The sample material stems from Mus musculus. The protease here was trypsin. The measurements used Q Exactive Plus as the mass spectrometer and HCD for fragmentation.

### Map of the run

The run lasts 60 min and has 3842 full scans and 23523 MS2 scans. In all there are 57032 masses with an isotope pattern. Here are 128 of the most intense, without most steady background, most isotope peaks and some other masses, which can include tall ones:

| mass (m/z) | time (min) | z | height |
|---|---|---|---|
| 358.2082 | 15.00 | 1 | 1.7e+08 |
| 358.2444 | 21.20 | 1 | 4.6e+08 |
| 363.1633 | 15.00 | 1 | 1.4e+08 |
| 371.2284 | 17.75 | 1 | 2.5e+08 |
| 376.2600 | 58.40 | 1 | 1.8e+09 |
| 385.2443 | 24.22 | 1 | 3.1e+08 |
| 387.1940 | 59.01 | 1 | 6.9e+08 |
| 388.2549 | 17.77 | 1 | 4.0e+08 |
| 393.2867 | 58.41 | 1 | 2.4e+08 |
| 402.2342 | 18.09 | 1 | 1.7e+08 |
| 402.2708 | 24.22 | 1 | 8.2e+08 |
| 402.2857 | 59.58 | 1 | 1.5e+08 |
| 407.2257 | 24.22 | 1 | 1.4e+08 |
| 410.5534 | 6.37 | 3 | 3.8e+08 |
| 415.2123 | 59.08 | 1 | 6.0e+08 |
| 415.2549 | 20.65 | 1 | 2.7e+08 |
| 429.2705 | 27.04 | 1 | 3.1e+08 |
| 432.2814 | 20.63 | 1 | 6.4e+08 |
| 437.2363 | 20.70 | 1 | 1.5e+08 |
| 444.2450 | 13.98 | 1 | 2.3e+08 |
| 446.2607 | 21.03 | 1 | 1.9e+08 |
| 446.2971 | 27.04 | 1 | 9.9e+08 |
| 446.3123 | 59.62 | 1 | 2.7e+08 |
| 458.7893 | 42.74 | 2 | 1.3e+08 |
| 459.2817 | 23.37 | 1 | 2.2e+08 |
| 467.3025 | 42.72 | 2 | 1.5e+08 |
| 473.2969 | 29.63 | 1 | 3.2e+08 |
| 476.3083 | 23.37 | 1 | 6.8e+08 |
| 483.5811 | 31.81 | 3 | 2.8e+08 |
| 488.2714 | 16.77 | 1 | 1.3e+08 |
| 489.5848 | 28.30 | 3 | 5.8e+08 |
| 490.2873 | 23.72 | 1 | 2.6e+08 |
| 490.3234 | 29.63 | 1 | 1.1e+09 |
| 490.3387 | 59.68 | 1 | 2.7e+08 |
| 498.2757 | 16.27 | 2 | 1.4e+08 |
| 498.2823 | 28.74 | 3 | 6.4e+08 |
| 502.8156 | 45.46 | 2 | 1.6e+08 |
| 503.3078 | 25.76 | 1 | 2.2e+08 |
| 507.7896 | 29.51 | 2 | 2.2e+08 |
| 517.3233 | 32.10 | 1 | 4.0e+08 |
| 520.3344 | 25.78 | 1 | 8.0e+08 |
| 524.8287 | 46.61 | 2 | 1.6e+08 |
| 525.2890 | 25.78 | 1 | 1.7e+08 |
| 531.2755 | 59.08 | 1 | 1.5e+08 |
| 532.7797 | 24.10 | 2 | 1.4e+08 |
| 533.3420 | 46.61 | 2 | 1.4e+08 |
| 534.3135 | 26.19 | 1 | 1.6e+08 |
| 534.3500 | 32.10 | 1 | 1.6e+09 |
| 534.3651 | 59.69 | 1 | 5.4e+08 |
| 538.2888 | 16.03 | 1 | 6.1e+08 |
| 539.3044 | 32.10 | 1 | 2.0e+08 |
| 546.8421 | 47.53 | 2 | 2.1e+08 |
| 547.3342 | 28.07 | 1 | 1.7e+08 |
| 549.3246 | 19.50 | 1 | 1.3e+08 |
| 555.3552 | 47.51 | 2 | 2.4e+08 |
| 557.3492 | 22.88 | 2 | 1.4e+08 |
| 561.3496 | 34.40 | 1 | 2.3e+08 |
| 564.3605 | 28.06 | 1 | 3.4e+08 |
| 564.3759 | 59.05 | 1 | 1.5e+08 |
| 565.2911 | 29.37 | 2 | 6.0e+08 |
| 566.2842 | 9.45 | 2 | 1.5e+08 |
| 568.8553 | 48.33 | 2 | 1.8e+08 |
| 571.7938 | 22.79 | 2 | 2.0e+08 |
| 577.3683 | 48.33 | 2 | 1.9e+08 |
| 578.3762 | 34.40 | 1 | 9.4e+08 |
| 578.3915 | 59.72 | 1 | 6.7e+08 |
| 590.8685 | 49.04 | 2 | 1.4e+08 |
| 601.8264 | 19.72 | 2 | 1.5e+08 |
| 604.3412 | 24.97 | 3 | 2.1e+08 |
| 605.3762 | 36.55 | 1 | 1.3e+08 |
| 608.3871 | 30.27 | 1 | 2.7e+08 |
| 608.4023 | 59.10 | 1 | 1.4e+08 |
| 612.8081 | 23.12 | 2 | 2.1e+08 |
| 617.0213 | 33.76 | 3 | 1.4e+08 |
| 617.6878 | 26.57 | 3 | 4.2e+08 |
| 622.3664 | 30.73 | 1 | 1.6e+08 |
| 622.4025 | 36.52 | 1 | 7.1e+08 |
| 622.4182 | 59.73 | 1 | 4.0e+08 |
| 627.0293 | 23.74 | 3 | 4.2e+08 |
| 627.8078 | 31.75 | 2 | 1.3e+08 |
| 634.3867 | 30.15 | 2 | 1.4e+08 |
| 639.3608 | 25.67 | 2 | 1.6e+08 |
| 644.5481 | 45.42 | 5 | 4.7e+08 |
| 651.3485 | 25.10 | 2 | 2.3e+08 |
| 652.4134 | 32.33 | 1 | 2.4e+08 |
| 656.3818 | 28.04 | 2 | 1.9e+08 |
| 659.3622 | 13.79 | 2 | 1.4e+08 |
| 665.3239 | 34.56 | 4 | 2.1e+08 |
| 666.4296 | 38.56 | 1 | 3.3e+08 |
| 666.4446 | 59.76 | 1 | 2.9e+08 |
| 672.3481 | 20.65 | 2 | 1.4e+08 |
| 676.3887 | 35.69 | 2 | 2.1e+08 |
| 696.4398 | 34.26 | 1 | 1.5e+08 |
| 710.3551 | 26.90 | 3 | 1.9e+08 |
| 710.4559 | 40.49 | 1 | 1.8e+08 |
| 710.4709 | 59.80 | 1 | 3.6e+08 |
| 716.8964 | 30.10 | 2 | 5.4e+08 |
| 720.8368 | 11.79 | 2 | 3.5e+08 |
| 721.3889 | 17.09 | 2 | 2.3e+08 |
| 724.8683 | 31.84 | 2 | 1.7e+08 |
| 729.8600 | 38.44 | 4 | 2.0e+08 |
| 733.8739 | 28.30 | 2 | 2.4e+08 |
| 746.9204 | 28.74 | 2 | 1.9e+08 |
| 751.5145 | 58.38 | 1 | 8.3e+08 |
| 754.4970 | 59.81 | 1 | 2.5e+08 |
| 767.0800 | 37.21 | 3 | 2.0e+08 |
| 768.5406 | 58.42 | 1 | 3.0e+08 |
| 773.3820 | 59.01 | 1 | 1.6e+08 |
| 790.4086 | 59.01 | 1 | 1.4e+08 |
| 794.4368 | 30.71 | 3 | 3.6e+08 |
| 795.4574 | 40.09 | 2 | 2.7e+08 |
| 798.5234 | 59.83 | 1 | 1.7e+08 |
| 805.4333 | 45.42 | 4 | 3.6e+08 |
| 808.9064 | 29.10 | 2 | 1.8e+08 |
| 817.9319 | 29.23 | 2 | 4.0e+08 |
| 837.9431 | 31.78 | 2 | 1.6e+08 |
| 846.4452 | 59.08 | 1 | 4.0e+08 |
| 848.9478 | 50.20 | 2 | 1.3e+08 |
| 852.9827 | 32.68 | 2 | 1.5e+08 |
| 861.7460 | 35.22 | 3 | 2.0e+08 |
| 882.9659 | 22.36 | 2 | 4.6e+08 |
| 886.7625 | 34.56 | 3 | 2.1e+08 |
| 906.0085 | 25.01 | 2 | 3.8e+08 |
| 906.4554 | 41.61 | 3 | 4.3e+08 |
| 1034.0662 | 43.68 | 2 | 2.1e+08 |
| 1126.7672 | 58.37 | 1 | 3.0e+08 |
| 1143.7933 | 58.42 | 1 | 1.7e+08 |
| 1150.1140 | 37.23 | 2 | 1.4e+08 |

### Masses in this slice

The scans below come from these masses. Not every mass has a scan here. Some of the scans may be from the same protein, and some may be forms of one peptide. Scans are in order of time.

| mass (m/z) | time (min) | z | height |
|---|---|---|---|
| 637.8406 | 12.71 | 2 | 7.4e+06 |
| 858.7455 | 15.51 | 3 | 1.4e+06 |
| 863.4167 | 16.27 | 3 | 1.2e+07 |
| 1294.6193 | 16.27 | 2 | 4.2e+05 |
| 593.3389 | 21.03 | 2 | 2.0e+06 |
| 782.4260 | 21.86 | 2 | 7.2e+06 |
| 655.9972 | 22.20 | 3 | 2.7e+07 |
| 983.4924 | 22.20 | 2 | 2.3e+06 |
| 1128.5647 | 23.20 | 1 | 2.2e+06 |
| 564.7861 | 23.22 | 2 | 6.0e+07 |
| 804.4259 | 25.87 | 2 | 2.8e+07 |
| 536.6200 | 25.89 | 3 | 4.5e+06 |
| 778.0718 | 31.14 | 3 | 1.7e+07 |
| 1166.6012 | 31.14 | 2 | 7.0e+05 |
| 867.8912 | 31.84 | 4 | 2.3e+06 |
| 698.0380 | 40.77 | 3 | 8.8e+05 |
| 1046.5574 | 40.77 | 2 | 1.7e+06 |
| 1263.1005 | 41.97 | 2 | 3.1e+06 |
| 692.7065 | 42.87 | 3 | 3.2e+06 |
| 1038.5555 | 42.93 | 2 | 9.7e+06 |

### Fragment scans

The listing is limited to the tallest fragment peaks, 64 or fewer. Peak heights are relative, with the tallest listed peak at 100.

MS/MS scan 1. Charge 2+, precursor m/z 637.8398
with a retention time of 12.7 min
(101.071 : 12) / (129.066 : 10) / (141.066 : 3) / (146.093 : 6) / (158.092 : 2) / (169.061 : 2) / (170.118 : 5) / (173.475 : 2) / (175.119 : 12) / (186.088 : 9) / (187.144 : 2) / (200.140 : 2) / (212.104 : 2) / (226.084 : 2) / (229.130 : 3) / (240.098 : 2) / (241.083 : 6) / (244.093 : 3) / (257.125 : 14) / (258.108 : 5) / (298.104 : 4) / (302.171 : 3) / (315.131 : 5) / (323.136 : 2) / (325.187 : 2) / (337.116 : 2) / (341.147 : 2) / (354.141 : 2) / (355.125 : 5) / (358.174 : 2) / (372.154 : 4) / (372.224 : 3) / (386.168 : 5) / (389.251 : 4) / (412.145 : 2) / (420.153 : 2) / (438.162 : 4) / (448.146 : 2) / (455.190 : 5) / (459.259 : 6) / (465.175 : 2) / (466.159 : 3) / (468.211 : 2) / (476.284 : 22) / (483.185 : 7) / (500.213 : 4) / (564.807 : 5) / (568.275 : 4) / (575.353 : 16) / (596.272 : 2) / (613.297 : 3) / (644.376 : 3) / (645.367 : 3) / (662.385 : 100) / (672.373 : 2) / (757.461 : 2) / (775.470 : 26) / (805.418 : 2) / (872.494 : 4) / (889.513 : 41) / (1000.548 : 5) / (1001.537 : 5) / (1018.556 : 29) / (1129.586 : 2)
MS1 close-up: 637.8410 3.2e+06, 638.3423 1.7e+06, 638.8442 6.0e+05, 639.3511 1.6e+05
Candidate: AGQENISVSK[+86.0368]R
Chance of being right: 90%
Close rivals: none
Peak identities: 175.119 (y1 +R), 389.251 (y2 +K[+86.0368]), 476.284 (y3 +S), 575.353 (y4 +V), 662.385 (y5 +S), 775.470 (y6 +I), 889.513 (y7 +N), 1018.556 (y8 +E), 129.066 (b2 +AG), 257.125 (b3 +Q), 386.168 (b4 +E), 500.213 (b5 +N), 613.297 (b6 +I), 158.092 (y1-NH3), 372.224 (y2-NH3), 459.259 (y3-NH3), 644.376 (y5-H2O), 757.461 (y6-H2O), 872.494 (y7-NH3), 1000.548 (y8-H2O), 1001.537 (y8-NH3), 1129.586 (y9-NH3), 564.807 (y9-H2O(2+)), 240.098 (b3-NH3), 483.185 (b5-NH3), 596.272 (b6-NH3), 101.071 (a2), 229.130 (a3), 358.174 (a4), 186.088 (int GQ), 226.084 (int EN-H2O), 244.093 (int EN), 258.108 (int QE), 302.171 (int SK[+86.0368]), 315.131 (int GQE), 354.141 (int QEN-H2O), 372.154 (int QEN)

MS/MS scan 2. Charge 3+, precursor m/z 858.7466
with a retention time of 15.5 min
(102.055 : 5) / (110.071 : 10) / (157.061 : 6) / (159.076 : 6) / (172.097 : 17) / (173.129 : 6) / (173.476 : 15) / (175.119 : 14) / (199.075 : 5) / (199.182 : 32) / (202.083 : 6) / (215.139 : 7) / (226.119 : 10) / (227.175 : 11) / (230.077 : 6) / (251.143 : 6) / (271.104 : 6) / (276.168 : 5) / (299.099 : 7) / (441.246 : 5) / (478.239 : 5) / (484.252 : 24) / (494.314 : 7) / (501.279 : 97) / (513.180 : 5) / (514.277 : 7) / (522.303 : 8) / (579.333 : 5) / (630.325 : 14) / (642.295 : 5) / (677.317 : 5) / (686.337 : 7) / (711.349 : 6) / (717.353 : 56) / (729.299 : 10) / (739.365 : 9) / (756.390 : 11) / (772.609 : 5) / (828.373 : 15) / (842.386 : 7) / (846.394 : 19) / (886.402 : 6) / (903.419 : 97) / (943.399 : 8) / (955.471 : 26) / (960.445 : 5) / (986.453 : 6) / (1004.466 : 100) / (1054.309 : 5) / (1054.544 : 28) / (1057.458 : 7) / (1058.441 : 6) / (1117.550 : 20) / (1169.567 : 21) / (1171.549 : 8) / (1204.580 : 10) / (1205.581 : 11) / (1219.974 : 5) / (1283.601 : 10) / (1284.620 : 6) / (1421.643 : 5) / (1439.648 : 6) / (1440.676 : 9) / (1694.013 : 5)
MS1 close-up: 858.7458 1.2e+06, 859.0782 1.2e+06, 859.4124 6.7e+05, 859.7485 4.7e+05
Candidate: IISSHGC[+57.0215]K[+72.0211]VDNSSLTGESEPQTR
Chance of being right: 90%
Close rivals: none
Peak identities: 175.119 (y1 +R), 276.168 (y2 +T), 501.279 (y4 +PQ), 251.143 (y4(2+)), 630.325 (y5 +E), 717.353 (y6 +S), 846.394 (y7 +E), 903.419 (y8 +G), 1004.466 (y9 +T), 1117.550 (y10 +L), 1204.580 (y11 +S), 227.175 (b2 +II), 955.471 (b8), 478.239 (b8(2+)), 1054.544 (b9 +V), 1169.567 (b10 +D), 1283.601 (b11 +N), 484.252 (y4-NH3), 828.373 (y7-H2O), 886.402 (y8-NH3), 986.453 (y9-H2O), 677.317 (b12-NH3(2+)), 1439.648 (b13-H2O), 199.182 (a2), 159.076 (int TG), 202.083 (int NS), 215.139 (int LT), 226.119 (int PQ), 230.077 (int DN), 102.055 (imm E), 110.071 (imm H), 1205.581 (y11 isotope)

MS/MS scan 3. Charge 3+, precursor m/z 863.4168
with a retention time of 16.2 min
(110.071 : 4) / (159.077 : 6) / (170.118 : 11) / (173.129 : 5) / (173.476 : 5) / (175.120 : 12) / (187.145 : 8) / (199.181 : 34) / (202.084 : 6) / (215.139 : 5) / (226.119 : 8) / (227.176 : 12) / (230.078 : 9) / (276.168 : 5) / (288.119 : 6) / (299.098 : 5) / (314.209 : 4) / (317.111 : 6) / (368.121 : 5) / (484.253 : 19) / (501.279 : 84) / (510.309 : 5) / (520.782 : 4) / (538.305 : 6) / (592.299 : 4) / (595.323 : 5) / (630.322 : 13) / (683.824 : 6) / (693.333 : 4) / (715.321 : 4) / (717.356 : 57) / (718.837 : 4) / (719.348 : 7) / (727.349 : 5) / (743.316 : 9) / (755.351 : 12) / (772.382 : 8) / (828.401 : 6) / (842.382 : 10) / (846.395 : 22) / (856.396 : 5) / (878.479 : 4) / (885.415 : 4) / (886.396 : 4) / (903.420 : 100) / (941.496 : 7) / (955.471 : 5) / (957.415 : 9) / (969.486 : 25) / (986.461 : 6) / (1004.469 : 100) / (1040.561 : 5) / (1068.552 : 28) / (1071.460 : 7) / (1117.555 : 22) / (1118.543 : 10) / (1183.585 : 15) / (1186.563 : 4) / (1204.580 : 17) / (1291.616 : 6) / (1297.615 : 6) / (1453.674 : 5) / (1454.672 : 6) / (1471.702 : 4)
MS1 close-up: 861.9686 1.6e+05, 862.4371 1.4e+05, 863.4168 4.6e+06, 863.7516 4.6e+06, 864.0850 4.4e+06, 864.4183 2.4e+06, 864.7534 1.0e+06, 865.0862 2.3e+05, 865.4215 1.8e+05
Relative to scan 2, this peptide measures about 14.01 Da heavier. Shared peaks include scan 2's y4, y5, y6, y7, y8, y9, y10 and y11. Moved by the same mass: scan 2's b8 to 969.486, b9 to 1068.552, b10 to 1183.585, b11 to 1297.615.
Candidate: IISSHGC[+57.0215]K[+86.0368]VDNSSLTGESEPQTR
Chance of being right: 90%
Close rivals: none
Peak identities: 175.120 (y1 +R), 276.168 (y2 +T), 501.279 (y4 +PQ), 630.322 (y5 +E), 717.356 (y6 +S), 846.395 (y7 +E), 903.420 (y8 +G), 1004.469 (y9 +T), 1117.555 (y10 +L), 1204.580 (y11 +S), 1291.616 (y12 +S), 227.176 (b2 +II), 314.209 (b3 +S), 538.305 (b5 +SH), 595.323 (b6 +G), 755.351 (b7 +C[+57.0215]), 969.486 (b8 +K[+86.0368]), 1068.552 (b9 +V), 1183.585 (b10 +D), 592.299 (b10(2+)), 1297.615 (b11 +N), 1471.702 (b13 +SS), 484.253 (y4-NH3), 885.415 (y8-H2O), 886.396 (y8-NH3), 986.461 (y9-H2O), 1186.563 (y11-H2O), 683.824 (b12-H2O(2+)), 1453.674 (b13-H2O), 1454.672 (b13-NH3), 727.349 (b13-H2O(2+)), 199.181 (a2), 510.309 (a5), 941.496 (a8), 1040.561 (a9), 159.077 (int TG), 187.145 (int LT-CO), 202.084 (int NS), 215.139 (int LT), 226.119 (int PQ), 230.078 (int DN), 288.119 (int TGE), 299.098 (int DNS-H2O), 317.111 (int DNS), 110.071 (imm H)

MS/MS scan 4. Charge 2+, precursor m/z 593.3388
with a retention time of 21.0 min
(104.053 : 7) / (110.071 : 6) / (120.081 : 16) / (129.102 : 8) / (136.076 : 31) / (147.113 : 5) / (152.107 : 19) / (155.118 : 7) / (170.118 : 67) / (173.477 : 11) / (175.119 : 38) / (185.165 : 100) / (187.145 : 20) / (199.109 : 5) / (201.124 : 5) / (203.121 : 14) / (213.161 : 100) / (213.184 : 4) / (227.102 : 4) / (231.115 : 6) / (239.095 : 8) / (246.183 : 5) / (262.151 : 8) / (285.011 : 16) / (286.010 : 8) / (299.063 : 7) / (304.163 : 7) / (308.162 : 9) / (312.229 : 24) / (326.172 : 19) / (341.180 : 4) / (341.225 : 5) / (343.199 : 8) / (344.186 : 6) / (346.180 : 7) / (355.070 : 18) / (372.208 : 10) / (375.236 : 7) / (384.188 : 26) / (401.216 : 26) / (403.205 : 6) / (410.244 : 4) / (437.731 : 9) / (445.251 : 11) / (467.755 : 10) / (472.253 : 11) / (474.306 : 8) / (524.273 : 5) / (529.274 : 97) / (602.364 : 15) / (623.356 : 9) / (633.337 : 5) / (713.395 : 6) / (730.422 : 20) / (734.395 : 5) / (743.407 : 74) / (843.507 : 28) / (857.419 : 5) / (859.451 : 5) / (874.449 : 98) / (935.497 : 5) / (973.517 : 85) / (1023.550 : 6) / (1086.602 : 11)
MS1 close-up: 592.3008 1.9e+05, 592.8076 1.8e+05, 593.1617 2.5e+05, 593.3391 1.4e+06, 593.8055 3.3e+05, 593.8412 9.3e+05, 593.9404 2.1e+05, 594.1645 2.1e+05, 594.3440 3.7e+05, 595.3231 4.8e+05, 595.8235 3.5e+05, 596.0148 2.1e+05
Candidate: VLVMK[+86.0368]GAPER
Chance of being right: 90%
Close rivals: none
Peak identities: 175.119 (y1 +R), 304.163 (y2 +E), 401.216 (y3 +P), 472.253 (y4 +A), 529.274 (y5 +G), 743.407 (y6 +K[+86.0368]), 372.208 (y6(2+)), 874.449 (y7 +M), 437.731 (y7(2+)), 973.517 (y8 +V), 1086.602 (y9 +L), 213.161 (b2 +VL), 312.229 (b3 +V), 384.188 (y3-NH3), 857.419 (y7-NH3), 185.165 (a2), 199.109 (int PE-CO), 203.121 (int VM-CO), 227.102 (int PE), 231.115 (int VM), 343.199 (int K[+86.0368]GA), 346.180 (int MK[+86.0368]), 403.205 (int MK[+86.0368]G), 445.251 (int VMK[+86.0368]), 104.053 (imm M)

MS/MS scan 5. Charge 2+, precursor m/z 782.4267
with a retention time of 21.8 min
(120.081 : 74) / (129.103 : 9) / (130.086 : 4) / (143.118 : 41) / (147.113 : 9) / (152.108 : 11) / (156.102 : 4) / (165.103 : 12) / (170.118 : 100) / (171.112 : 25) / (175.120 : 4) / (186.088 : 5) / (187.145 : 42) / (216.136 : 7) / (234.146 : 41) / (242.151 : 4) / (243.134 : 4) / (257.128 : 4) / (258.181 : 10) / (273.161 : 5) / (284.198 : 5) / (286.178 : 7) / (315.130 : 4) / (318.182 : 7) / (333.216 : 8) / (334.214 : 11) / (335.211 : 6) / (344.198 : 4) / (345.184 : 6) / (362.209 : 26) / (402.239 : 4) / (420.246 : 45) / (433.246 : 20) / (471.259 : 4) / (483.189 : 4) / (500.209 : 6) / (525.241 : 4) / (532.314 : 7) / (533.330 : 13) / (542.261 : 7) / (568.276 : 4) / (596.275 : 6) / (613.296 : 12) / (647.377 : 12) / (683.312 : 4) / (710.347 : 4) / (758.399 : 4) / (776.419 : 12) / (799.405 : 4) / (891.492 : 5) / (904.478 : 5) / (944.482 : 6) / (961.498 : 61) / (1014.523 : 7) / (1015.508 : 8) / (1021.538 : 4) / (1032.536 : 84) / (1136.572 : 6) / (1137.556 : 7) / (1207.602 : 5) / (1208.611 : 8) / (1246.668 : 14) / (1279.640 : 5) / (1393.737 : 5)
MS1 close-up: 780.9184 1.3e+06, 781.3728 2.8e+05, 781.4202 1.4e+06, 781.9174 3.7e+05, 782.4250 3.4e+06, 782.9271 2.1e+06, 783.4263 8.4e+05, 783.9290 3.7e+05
Candidate: AVFK[+86.0368]AGQENISVSK
Chance of being right: 90%
Close rivals: none
Peak identities: 147.113 (y1 +K), 234.146 (y2 +S), 333.216 (y3 +V), 420.246 (y4 +S), 533.330 (y5 +I), 647.377 (y6 +N), 776.419 (y7 +E), 904.478 (y8 +Q), 961.498 (y9 +G), 1032.536 (y10 +A), 1246.668 (y11 +K[+86.0368]), 1393.737 (y12 +F), 171.112 (b2 +AV), 318.182 (b3 +F), 532.314 (b4 +K[+86.0368]), 129.103 (y1-H2O), 130.086 (y1-NH3), 216.136 (y2-H2O), 402.239 (y4-H2O), 1014.523 (y10-H2O), 1015.508 (y10-NH3), 143.118 (a2), 186.088 (int GQ), 257.128 (int AGQ), 258.181 (int K[+86.0368]A-CO), 286.178 (int K[+86.0368]A), 315.130 (int GQE), 334.214 (int FK[+86.0368]-CO), 362.209 (int FK[+86.0368]), 433.246 (int FK[+86.0368]A), 471.259 (int K[+86.0368]AGQ), 120.081 (imm F)

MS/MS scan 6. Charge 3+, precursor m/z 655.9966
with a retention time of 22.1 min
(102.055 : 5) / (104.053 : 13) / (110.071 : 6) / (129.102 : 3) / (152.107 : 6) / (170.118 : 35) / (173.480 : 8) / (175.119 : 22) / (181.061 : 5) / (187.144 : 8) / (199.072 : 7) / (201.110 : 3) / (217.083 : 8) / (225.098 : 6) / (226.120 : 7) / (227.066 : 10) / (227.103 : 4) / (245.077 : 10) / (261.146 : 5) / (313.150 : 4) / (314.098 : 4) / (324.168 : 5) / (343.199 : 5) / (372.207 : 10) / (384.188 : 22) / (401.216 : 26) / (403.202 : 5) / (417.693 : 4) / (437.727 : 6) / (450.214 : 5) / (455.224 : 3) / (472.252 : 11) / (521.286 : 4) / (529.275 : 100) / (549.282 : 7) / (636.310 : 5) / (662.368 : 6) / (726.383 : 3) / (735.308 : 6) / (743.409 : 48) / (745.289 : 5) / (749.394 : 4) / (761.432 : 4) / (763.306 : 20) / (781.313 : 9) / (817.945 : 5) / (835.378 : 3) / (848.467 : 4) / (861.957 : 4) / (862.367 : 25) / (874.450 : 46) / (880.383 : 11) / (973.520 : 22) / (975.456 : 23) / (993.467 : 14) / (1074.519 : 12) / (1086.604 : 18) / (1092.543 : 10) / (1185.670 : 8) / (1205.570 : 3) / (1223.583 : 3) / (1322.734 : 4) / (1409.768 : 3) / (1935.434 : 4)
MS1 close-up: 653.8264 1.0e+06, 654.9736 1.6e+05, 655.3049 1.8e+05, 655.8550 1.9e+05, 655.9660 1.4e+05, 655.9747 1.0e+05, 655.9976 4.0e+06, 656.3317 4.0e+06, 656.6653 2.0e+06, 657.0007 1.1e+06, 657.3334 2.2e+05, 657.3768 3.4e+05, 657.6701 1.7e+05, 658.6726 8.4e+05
Relative to scan 4, this peptide measures about 780.30 Da heavier. The peaks in common include that scan's y4, y5, y6, y6(2+), y7, y7(2+), y8 and y9. Shifted by that mass: that scan's b2 to 993.467 (b9 here), b3 to 1092.543 (b10 here).
Candidate: EDSPQSHVLVMK[+86.0368]GAPER
Chance of being right: 90%
Close rivals: none
Peak identities: 175.119 (y1 +R), 401.216 (y3 +PE), 201.110 (y3(2+)), 472.252 (y4 +A), 529.275 (y5 +G), 743.409 (y6 +K[+86.0368]), 372.207 (y6(2+)), 874.450 (y7 +M), 437.727 (y7(2+)), 973.520 (y8 +V), 1086.604 (y9 +L), 1185.670 (y10 +V), 1322.734 (y11 +H), 1409.768 (y12 +S), 817.945 (y14(2+) +PQ), 245.077 (b2 +ED), 781.313 (b7), 880.383 (b8 +V), 993.467 (b9 +L), 1092.543 (b10 +V), 1223.583 (b11 +M), 384.188 (y3-NH3), 455.224 (y4-NH3), 726.383 (y6-NH3), 227.066 (b2-H2O), 314.098 (b3-H2O), 763.306 (b7-H2O), 862.367 (b8-H2O), 975.456 (b9-H2O), 1074.519 (b10-H2O), 1205.570 (b11-H2O), 102.055 (a1), 217.083 (a2), 225.098 (int SH), 226.120 (int PQ), 227.103 (int PE), 313.150 (int SPQ), 324.168 (int SHV), 343.199 (int K[+86.0368]GA), 403.202 (int MK[+86.0368]G), 450.214 (int PQSH), 549.282 (int PQSHV), 662.368 (int PQSHVL), 104.053 (imm M), 110.071 (imm H)

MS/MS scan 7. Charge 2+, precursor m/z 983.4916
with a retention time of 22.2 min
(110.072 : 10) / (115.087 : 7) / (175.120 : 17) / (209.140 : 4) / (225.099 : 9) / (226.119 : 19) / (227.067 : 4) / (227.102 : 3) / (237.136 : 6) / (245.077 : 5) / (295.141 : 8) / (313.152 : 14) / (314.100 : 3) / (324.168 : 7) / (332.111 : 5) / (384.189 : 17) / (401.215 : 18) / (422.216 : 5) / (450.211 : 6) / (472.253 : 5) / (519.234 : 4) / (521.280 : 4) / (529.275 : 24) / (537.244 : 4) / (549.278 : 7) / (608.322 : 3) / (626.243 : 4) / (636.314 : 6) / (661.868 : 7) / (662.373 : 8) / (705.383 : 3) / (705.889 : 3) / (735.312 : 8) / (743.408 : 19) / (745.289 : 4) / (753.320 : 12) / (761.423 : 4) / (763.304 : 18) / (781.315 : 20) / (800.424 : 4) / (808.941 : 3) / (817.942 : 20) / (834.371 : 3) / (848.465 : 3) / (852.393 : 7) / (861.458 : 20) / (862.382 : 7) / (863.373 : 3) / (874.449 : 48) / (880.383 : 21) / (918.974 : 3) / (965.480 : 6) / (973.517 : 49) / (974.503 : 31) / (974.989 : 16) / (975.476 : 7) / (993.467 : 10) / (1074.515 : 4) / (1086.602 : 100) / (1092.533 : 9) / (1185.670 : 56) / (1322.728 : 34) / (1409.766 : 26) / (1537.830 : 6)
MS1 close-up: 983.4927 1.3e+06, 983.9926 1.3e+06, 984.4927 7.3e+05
Same neutral mass as scan 6, at another charge and at about the same time. Recurring here: that scan's y6, y7, y8, y9, y10, y11, y12 and y14(2+).
Candidate: EDSPQSHVLVMK[+86.0368]GAPER
Chance of being right: 90%
Close rivals: none
Peak identities: 175.120 (y1 +R), 401.215 (y3 +PE), 472.253 (y4 +A), 529.275 (y5 +G), 743.408 (y6 +K[+86.0368]), 874.449 (y7 +M), 973.517 (y8 +V), 1086.602 (y9 +L), 1185.670 (y10 +V), 1322.728 (y11 +H), 661.868 (y11(2+)), 1409.766 (y12 +S), 705.383 (y12(2+)), 1537.830 (y13 +Q), 817.942 (y14(2+) +P), 861.458 (y15(2+) +S), 918.974 (y16(2+) +D), 245.077 (b2 +ED), 332.111 (b3 +S), 781.315 (b7), 880.383 (b8 +V), 993.467 (b9 +L), 1092.533 (b10 +V), 384.189 (y3-NH3), 808.941 (y14-H2O(2+)), 227.067 (b2-H2O), 314.100 (b3-H2O), 626.243 (b6-H2O), 763.304 (b7-H2O), 753.320 (a7), 852.393 (a8), 209.140 (int HV-CO), 225.099 (int SH), 226.119 (int PQ), 227.102 (int PE), 237.136 (int HV), 295.141 (int SPQ-H2O), 313.152 (int SPQ), 324.168 (int SHV), 450.211 (int PQSH), 549.278 (int PQSHV), 110.072 (imm H), 662.373 (y11(2+) isotope), 705.889 (y12(2+) isotope)

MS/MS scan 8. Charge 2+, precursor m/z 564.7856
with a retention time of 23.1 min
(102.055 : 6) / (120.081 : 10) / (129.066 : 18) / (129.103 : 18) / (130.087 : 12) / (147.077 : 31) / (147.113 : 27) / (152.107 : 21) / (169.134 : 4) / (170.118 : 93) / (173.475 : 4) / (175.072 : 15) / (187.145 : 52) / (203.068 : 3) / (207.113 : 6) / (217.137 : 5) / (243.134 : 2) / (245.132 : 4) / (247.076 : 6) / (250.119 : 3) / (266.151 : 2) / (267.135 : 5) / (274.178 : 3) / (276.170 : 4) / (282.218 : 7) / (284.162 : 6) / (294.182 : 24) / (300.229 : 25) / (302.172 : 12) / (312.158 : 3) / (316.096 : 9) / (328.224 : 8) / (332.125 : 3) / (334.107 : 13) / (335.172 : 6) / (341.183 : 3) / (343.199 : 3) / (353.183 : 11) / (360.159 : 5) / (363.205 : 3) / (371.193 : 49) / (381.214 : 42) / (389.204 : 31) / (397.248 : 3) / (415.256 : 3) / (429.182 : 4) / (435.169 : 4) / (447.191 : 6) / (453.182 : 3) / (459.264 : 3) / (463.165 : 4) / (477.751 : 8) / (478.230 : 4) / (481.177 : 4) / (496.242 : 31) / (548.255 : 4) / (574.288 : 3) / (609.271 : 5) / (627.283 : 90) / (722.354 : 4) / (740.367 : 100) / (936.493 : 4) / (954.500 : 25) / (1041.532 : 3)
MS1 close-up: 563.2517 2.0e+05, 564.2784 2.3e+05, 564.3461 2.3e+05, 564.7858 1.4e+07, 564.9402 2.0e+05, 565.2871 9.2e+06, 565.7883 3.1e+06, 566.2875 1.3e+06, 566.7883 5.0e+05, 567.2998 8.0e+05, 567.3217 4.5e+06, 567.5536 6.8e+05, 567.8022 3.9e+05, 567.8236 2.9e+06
Candidate: SSK[+86.0368]IMDSFK
Chance of being right: 90%
Close rivals: none
Peak identities: 147.113 (y1 +K), 294.182 (y2 +F), 381.214 (y3 +S), 496.242 (y4 +D), 627.283 (y5 +M), 740.367 (y6 +I), 954.500 (y7 +K[+86.0368]), 477.751 (y7(2+)), 1041.532 (y8 +S), 175.072 (b2 +SS), 389.204 (b3 +K[+86.0368]), 129.103 (y1-H2O), 130.087 (y1-NH3), 276.170 (y2-H2O), 363.205 (y3-H2O), 478.230 (y4-H2O), 609.271 (y5-H2O), 722.354 (y6-H2O), 936.493 (y7-H2O), 371.193 (b3-H2O), 243.134 (b4-NH3(2+)), 147.077 (a2), 203.068 (int DS), 217.137 (int IM-CO), 245.132 (int IM), 247.076 (int MD), 274.178 (int SK[+86.0368]-CO), 284.162 (int SK[+86.0368]-H2O), 300.229 (int K[+86.0368]I-CO), 302.172 (int SK[+86.0368]), 316.096 (int MDS-H2O), 328.224 (int K[+86.0368]I), 334.107 (int MDS), 360.159 (int IMD), 397.248 (int SK[+86.0368]I-H2O), 415.256 (int SK[+86.0368]I), 447.191 (int IMDS), 459.264 (int K[+86.0368]IM), 481.177 (int MDSF), 574.288 (int K[+86.0368]IMD), 120.081 (imm F)

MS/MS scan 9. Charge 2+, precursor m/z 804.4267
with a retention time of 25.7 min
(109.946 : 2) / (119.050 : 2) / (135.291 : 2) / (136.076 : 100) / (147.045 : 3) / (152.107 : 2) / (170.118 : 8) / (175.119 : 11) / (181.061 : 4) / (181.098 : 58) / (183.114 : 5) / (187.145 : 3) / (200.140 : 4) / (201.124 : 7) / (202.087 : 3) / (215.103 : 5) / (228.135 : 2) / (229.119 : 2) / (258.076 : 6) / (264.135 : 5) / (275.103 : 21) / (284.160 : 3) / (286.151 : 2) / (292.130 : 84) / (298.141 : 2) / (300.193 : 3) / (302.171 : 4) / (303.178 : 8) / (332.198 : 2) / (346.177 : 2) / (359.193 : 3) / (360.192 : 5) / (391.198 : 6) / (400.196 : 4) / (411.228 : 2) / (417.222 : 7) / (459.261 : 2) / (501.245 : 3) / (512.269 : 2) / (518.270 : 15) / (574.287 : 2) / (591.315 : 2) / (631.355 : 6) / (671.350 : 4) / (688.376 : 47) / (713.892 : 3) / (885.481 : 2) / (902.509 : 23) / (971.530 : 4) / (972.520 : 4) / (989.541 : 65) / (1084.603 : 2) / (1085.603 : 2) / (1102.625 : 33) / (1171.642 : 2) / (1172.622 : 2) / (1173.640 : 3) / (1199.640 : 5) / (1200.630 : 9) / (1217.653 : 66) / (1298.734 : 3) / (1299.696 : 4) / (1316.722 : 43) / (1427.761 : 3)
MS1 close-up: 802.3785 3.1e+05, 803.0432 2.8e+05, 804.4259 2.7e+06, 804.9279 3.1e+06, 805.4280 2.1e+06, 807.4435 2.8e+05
Candidate: YQVDLSK[+86.0368]GLTNQR
Chance of being right: 90%
Close rivals: none
Peak identities: 175.119 (y1 +R), 303.178 (y2 +Q), 417.222 (y3 +N), 518.270 (y4 +T), 631.355 (y5 +L), 688.376 (y6 +G), 902.509 (y7 +K[+86.0368]), 989.541 (y8 +S), 1102.625 (y9 +L), 1217.653 (y10 +D), 1316.722 (y11 +V), 292.130 (b2 +YQ), 391.198 (b3 +V), 286.151 (y2-NH3), 400.196 (y3-NH3), 501.245 (y4-NH3), 671.350 (y6-NH3), 885.481 (y7-NH3), 971.530 (y8-H2O), 972.520 (y8-NH3), 1085.603 (y9-NH3), 1199.640 (y10-H2O), 1200.630 (y10-NH3), 1299.696 (y11-NH3), 1427.761 (y12-NH3), 713.892 (y12-H2O(2+)), 275.103 (b2-NH3), 264.135 (a2), 183.114 (int LS-H2O), 200.140 (int QV-CO), 201.124 (int LS), 215.103 (int VD), 228.135 (int QV), 229.119 (int DL), 284.160 (int SK[+86.0368]-H2O), 302.171 (int SK[+86.0368]), 359.193 (int SK[+86.0368]G), 136.076 (imm Y)

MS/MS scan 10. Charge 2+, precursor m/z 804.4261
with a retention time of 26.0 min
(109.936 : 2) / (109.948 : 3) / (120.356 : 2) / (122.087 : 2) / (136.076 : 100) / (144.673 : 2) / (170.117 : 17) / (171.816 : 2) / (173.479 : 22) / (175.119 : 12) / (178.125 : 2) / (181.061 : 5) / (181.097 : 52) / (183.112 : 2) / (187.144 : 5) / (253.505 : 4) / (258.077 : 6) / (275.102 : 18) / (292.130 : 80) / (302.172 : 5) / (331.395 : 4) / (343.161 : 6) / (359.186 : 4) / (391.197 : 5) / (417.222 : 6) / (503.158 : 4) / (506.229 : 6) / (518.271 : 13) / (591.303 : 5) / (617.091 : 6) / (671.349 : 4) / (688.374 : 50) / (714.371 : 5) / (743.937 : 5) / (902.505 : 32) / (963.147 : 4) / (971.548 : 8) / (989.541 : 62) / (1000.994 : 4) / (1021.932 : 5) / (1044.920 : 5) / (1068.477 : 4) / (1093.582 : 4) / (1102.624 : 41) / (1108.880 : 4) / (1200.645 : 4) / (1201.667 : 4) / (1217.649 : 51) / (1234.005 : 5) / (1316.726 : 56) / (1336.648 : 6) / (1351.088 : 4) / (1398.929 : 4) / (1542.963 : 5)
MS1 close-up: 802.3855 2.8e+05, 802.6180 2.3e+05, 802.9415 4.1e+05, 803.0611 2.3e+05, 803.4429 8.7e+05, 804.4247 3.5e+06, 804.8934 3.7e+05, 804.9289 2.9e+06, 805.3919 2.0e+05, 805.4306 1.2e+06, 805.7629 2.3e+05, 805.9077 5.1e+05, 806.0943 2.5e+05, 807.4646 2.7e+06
Same precursor as scan 9 and at about the same time. Shared peaks include that scan's y3, y4, y6, y7, y8, y9, y10 and y11.
Candidate: YQVDLSK[+86.0368]GLTNQR
Chance of being right: 90%
Close rivals: none
Peak identities: 175.119 (y1 +R), 417.222 (y3 +NQ), 518.271 (y4 +T), 688.374 (y6 +GL), 902.505 (y7 +K[+86.0368]), 989.541 (y8 +S), 1102.624 (y9 +L), 1217.649 (y10 +D), 1316.726 (y11 +V), 292.130 (b2 +YQ), 391.197 (b3 +V), 506.229 (b4 +D), 671.349 (y6-NH3), 275.102 (b2-NH3), 302.172 (int SK[+86.0368]), 343.161 (int QVD), 136.076 (imm Y)

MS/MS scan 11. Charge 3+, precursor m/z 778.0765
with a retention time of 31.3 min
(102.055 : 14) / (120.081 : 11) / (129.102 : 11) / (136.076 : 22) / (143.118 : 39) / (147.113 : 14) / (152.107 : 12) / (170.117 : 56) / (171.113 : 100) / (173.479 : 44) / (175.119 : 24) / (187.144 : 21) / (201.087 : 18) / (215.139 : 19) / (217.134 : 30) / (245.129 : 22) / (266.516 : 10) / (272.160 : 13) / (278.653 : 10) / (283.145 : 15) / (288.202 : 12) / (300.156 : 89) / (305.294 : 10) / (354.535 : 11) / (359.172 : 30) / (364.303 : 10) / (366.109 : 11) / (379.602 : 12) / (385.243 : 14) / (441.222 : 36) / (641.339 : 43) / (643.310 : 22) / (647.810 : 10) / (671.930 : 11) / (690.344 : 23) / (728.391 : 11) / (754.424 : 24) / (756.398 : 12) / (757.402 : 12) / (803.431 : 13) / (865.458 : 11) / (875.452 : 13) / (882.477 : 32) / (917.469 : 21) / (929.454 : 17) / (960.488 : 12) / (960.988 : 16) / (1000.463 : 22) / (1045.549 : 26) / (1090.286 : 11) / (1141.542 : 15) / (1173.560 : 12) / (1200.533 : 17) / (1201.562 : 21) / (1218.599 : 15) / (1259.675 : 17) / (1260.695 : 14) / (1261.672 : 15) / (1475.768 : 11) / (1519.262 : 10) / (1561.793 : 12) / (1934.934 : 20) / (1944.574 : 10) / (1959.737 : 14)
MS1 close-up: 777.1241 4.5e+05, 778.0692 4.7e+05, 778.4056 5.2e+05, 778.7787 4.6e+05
Candidate: VAEIPFNSTNK[+86.0368]YQLSIHER
Chance of being right: 90%
Close rivals: none
Peak identities: 175.119 (y1 +R), 441.222 (y3 +HE), 641.339 (y5 +SI), 754.424 (y6 +L), 882.477 (y7 +Q), 1045.549 (y8 +Y), 1259.675 (y9 +K[+86.0368]), 1561.793 (y12 +STN), 960.488 (y15(2+) +PFN), 171.113 (b2 +VA), 300.156 (b3 +E), 865.458 (y7-NH3), 143.118 (a2), 272.160 (a3), 359.172 (int PFN), 102.055 (imm E), 120.081 (imm F), 136.076 (imm Y), 960.988 (y15(2+) isotope)

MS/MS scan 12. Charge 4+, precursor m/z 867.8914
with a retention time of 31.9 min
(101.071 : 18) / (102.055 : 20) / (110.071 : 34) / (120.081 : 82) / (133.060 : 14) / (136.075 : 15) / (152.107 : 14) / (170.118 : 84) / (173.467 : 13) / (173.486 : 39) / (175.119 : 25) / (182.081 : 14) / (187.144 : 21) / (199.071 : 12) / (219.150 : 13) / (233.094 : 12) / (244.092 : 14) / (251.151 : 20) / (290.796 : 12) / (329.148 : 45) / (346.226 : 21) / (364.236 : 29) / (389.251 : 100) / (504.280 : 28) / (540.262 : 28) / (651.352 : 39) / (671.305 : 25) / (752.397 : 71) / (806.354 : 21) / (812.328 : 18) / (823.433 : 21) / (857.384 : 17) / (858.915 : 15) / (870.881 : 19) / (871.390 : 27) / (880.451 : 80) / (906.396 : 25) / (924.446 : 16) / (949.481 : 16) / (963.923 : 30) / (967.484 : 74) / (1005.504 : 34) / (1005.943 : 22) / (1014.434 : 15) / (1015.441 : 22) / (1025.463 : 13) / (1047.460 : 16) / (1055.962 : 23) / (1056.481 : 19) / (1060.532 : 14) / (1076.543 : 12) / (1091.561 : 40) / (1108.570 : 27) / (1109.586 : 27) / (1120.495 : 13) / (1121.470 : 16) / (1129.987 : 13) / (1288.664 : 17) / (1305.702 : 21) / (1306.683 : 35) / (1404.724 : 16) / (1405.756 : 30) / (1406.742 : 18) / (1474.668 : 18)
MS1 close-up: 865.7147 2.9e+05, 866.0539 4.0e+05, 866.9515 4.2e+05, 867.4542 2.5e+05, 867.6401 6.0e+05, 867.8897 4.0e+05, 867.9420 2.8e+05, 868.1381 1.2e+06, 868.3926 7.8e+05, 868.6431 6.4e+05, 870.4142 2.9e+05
Candidate: MTVAHMWFDNQIHEADTTEDQSGATFDK[+86.0368]R isolated at M+1
Chance of being right: 90%
Close rivals: none
Peak identities: 175.119 (y1 +R), 389.251 (y2 +K[+86.0368]), 504.280 (y3 +D), 651.352 (y4 +F), 752.397 (y5 +T), 823.433 (y6 +A), 880.451 (y7 +G), 967.484 (y8 +S), 233.094 (b2 +MT), 540.262 (b5 +VAH), 671.305 (b6 +M), 857.384 (b7 +W), 1474.668 (b12), 806.354 (b13(2+) +H), 870.881 (b14(2+) +E), 906.396 (b15(2+) +A), 963.923 (b16(2+) +D), 1014.434 (b17(2+) +T), 949.481 (y8-H2O), 1005.943 (b17-NH3(2+)), 1055.962 (b18-H2O(2+)), 1120.495 (b19-H2O(2+)), 244.092 (int DQ), 251.151 (int IH), 101.071 (imm Q), 102.055 (imm E), 110.071 (imm H), 120.081 (imm F), 871.390 (b14(2+) isotope)

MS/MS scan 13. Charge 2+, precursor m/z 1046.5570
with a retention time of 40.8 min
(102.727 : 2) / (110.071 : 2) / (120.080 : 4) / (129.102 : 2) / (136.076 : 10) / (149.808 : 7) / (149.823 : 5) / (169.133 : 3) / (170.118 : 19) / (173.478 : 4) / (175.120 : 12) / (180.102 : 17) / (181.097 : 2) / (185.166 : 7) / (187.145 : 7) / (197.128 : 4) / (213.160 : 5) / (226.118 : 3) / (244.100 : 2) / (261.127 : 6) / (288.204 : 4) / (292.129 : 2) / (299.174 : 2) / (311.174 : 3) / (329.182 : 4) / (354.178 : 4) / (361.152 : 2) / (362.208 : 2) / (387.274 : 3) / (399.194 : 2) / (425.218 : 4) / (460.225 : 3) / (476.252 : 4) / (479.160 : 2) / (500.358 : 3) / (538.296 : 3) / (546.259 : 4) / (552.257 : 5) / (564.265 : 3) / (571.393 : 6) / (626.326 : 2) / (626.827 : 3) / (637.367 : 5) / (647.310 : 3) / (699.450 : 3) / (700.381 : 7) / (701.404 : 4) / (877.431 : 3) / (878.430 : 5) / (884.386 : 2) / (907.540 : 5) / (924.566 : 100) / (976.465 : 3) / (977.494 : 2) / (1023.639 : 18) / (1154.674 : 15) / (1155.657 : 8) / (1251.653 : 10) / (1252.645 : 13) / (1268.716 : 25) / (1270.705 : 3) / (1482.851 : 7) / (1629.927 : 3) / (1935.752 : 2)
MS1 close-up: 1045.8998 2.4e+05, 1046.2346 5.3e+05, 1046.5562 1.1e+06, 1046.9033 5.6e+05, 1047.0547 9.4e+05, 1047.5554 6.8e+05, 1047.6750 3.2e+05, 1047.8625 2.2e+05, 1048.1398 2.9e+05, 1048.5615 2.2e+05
Candidate: IM[+15.9949]DSFK[+86.0368]NMVPQQALVIR
Chance of being right: 90%
Close rivals: none
Peak identities: 175.120 (y1 +R), 288.204 (y2 +I), 387.274 (y3 +V), 500.358 (y4 +L), 571.393 (y5 +A), 699.450 (y6 +Q), 924.566 (y8 +PQ), 1023.639 (y9 +V), 1154.674 (y10 +M), 1268.716 (y11 +N), 1482.851 (y12 +K[+86.0368]), 1629.927 (y13 +F), 261.127 (b2 +IM[+15.9949]), 907.540 (y8-NH3), 197.128 (b2-CH4SO), 546.259 (b5-CH4SO), 185.166 (int LV-CO), 213.160 (int LV), 226.118 (int PQ), 329.182 (int K[+86.0368]N), 354.178 (int PQQ), 362.208 (int FK[+86.0368]), 425.218 (int PQQA), 460.225 (int K[+86.0368]NM), 476.252 (int FK[+86.0368]N), 538.296 (int PQQAL), 564.265 (int DSFK[+86.0368]), 637.367 (int PQQALV), 120.080 (imm F)

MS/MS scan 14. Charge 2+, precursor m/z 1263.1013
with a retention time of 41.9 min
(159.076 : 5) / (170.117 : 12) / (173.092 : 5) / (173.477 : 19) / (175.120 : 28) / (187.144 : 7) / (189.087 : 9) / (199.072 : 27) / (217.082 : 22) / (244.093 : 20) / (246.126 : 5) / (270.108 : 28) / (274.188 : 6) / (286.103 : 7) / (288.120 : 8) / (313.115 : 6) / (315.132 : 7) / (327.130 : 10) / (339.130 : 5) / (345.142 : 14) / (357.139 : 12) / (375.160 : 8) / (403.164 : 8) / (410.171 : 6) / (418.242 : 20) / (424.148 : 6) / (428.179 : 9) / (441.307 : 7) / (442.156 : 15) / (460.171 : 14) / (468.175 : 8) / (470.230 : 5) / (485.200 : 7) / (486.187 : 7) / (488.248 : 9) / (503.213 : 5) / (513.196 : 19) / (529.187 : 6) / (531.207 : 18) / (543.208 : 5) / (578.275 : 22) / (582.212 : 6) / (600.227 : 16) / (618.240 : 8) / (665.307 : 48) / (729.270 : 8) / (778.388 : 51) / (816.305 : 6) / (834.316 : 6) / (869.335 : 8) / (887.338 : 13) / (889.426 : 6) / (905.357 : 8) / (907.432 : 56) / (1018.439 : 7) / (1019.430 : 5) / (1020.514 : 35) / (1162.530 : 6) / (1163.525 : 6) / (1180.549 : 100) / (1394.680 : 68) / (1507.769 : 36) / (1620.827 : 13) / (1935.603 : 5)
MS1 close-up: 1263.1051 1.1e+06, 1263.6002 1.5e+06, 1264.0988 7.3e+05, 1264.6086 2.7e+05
Candidate: DTAGDASESALLK[+86.0368]C[+57.0215]IELSC[+57.0215]GSVR
Chance of being right: 90%
Close rivals: none
Peak identities: 175.120 (y1 +R), 274.188 (y2 +V), 418.242 (y4 +GS), 578.275 (y5 +C[+57.0215]), 665.307 (y6 +S), 778.388 (y7 +L), 907.432 (y8 +E), 1020.514 (y9 +I), 1180.549 (y10 +C[+57.0215]), 1394.680 (y11 +K[+86.0368]), 1507.769 (y12 +L), 217.082 (b2 +DT), 288.120 (b3 +A), 345.142 (b4 +G), 460.171 (b5 +D), 531.207 (b6 +A), 618.240 (b7 +S), 834.316 (b9 +ES), 905.357 (b10 +A), 1018.439 (b11 +L), 889.426 (y8-H2O), 1162.530 (y10-H2O), 1163.525 (y10-NH3), 199.072 (b2-H2O), 270.108 (b3-H2O), 327.130 (b4-H2O), 442.156 (b5-H2O), 513.196 (b6-H2O), 600.227 (b7-H2O), 729.270 (b8-H2O), 816.305 (b9-H2O), 887.338 (b10-H2O), 189.087 (a2), 503.213 (a6), 159.076 (int AS), 173.092 (int TA), 244.093 (int AGD), 315.132 (int AGDA), 403.164 (int C[+57.0215]IE), 441.307 (int LLK[+86.0368])

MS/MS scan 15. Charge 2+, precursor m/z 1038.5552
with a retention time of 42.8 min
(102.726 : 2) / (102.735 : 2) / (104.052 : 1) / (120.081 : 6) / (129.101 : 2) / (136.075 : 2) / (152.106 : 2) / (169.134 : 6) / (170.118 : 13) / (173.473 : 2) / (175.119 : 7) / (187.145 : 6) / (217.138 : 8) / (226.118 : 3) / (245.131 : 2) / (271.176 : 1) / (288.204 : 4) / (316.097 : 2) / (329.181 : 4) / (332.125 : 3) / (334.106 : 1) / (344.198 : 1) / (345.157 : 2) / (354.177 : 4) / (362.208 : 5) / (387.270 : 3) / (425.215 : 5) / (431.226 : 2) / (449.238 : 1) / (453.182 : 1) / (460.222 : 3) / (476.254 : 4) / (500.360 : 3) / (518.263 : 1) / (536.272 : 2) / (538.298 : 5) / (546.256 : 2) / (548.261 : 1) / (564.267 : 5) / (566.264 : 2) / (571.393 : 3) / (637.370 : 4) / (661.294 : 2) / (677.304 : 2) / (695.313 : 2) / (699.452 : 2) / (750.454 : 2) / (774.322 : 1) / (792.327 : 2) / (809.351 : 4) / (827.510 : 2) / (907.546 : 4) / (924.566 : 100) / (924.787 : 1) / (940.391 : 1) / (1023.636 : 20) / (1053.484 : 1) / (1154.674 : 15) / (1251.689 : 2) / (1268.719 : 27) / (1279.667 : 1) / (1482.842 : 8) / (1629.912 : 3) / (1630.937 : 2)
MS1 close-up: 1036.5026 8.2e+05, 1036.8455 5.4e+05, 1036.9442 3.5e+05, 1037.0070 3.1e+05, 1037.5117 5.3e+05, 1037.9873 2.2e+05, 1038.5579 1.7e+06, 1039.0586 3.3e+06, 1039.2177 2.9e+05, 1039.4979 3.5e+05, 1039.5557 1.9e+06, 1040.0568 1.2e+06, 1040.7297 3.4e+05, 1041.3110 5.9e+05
Compared with scan 13, this peptide measures about 16.00 Da lighter. Shared peaks include scan 13's y5, y6, y8, y9, y10, y11, y12 and y13. Shifted by that mass: that scan's b2 to 245.131.
Candidate: IMDSFK[+86.0368]NMVPQQALVIR
Chance of being right: 90%
Close rivals: none
Peak identities: 175.119 (y1 +R), 288.204 (y2 +I), 387.270 (y3 +V), 500.360 (y4 +L), 571.393 (y5 +A), 699.452 (y6 +Q), 827.510 (y7 +Q), 924.566 (y8 +P), 1023.636 (y9 +V), 1154.674 (y10 +M), 1268.719 (y11 +N), 1482.842 (y12 +K[+86.0368]), 1629.912 (y13 +F), 245.131 (b2 +IM), 1053.484 (b8), 271.176 (y2-NH3), 907.546 (y8-NH3), 1251.689 (y11-NH3), 217.138 (a2), 226.118 (int PQ), 316.097 (int MDS-H2O), 329.181 (int K[+86.0368]N), 334.106 (int MDS), 345.157 (int NMV), 354.177 (int PQQ), 362.208 (int FK[+86.0368]), 425.215 (int PQQA), 431.226 (int SFK[+86.0368]-H2O), 449.238 (int SFK[+86.0368]), 460.222 (int K[+86.0368]NM), 476.254 (int FK[+86.0368]N), 538.298 (int PQQAL), 564.267 (int DSFK[+86.0368]), 637.370 (int PQQALV), 104.052 (imm M), 120.081 (imm F)

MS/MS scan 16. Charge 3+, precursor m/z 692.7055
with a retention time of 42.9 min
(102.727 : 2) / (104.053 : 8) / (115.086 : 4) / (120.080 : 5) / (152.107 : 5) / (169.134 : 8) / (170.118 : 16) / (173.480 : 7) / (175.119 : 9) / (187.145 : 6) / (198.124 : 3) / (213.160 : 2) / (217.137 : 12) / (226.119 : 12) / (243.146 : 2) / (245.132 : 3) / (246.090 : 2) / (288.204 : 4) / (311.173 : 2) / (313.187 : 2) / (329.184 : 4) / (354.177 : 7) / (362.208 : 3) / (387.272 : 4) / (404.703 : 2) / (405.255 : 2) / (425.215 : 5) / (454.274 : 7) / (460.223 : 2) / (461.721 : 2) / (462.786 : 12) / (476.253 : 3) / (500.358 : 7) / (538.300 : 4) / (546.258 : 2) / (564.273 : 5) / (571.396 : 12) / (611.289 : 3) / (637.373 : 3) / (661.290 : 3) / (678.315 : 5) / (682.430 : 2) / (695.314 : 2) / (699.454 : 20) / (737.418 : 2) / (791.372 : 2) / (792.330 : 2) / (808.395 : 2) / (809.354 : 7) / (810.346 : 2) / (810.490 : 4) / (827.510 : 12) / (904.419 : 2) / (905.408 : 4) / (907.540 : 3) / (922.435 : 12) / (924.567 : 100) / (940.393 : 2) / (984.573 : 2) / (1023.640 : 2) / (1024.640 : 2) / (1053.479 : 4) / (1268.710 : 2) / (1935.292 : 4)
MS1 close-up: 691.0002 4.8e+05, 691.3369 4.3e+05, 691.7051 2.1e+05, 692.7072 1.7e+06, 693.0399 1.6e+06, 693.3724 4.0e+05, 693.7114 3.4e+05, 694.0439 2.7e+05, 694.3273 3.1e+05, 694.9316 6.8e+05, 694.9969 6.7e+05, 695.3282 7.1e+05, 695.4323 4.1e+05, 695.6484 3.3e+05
The same neutral mass as scan 15, in a different charge state and at about the same time. Shared peaks include scan 15's y3, y4, y5, y6, y7, y8, y9 and y11.
Candidate: IMDSFK[+86.0368]NMVPQQALVIR
Chance of being right: 90%
Close rivals: none
Peak identities: 175.119 (y1 +R), 288.204 (y2 +I), 387.272 (y3 +V), 500.358 (y4 +L), 571.396 (y5 +A), 699.454 (y6 +Q), 827.510 (y7 +Q), 924.567 (y8 +P), 462.786 (y8(2+)), 1023.640 (y9 +V), 1268.710 (y11 +NM), 245.132 (b2 +IM), 808.395 (b6), 404.703 (b6(2+)), 922.435 (b7 +N), 461.721 (b7(2+)), 1053.479 (b8 +M), 682.430 (y6-NH3), 810.490 (y7-NH3), 907.540 (y8-NH3), 454.274 (y8-NH3(2+)), 791.372 (b6-NH3), 904.419 (b7-H2O), 905.408 (b7-NH3), 217.137 (a2), 198.124 (int PQ-CO), 213.160 (int LV), 226.119 (int PQ), 246.090 (int NM), 313.187 (int QAL), 329.184 (int K[+86.0368]N), 354.177 (int PQQ), 362.208 (int FK[+86.0368]), 425.215 (int PQQA), 460.223 (int K[+86.0368]NM), 476.253 (int FK[+86.0368]N), 538.300 (int PQQAL), 637.373 (int PQQALV), 104.053 (imm M), 120.080 (imm F), 1024.640 (y9 isotope)

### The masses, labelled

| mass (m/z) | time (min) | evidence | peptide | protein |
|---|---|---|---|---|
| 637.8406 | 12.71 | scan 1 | AGQENISVSK[+86.0368]R | Atp1a2 |
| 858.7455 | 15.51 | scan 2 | IISSHGC[+57.0215]K[+72.0211]VDNSSLTGESEPQTR | Atp1a2 |
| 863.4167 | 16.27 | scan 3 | IISSHGC[+57.0215]K[+86.0368]VDNSSLTGESEPQTR | Atp1a2 |
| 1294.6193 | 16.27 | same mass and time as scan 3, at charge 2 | IISSHGC[+57.0215]K[+86.0368]VDNSSLTGESEPQTR | Atp1a2 |
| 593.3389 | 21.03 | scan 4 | VLVMK[+86.0368]GAPER | Atp1a2 |
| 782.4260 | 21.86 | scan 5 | AVFK[+86.0368]AGQENISVSK | Atp1a2 |
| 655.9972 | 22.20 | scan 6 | EDSPQSHVLVMK[+86.0368]GAPER | Atp1a2 |
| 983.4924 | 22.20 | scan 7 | EDSPQSHVLVMK[+86.0368]GAPER | Atp1a2 |
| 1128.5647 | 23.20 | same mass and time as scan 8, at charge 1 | SSK[+86.0368]IMDSFK | Atp1a2 |
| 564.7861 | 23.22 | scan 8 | SSK[+86.0368]IMDSFK | Atp1a2 |
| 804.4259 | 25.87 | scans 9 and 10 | YQVDLSK[+86.0368]GLTNQR | Atp1a2 |
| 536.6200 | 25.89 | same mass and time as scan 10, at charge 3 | YQVDLSK[+86.0368]GLTNQR | Atp1a2 |
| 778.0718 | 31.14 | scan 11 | VAEIPFNSTNK[+86.0368]YQLSIHER | Atp1a2 |
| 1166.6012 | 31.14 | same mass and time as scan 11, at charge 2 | VAEIPFNSTNK[+86.0368]YQLSIHER | Atp1a2 |
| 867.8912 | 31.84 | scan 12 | MTVAHMWFDNQIHEADTTEDQSGATFDK[+86.0368]R isolated at M+1 | Atp1a2 |
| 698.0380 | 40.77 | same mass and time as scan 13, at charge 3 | IM[+15.9949]DSFK[+86.0368]NMVPQQALVIR | Atp1a2 |
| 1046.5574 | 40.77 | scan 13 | IM[+15.9949]DSFK[+86.0368]NMVPQQALVIR | Atp1a2 |
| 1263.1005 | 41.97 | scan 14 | DTAGDASESALLK[+86.0368]C[+57.0215]IELSC[+57.0215]GSVR | Atp1a2 |
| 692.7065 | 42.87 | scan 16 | IMDSFK[+86.0368]NMVPQQALVIR | Atp1a2 |
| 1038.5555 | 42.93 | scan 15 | IMDSFK[+86.0368]NMVPQQALVIR | Atp1a2 |

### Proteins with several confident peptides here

- Scans 1, 2, 3, 4, 5, 6, 7, 8, 9, 10, 11, 12, 13, 14, 15 and 16: 11 peptides of Sodium/potassium-transporting ATPase subunit alpha-2 (Atp1a2, Q6PIE5). These scans cover residues 53-65, 152-171, 203-225, 384-412, 429-466 and 475-510 of its 1020 residues.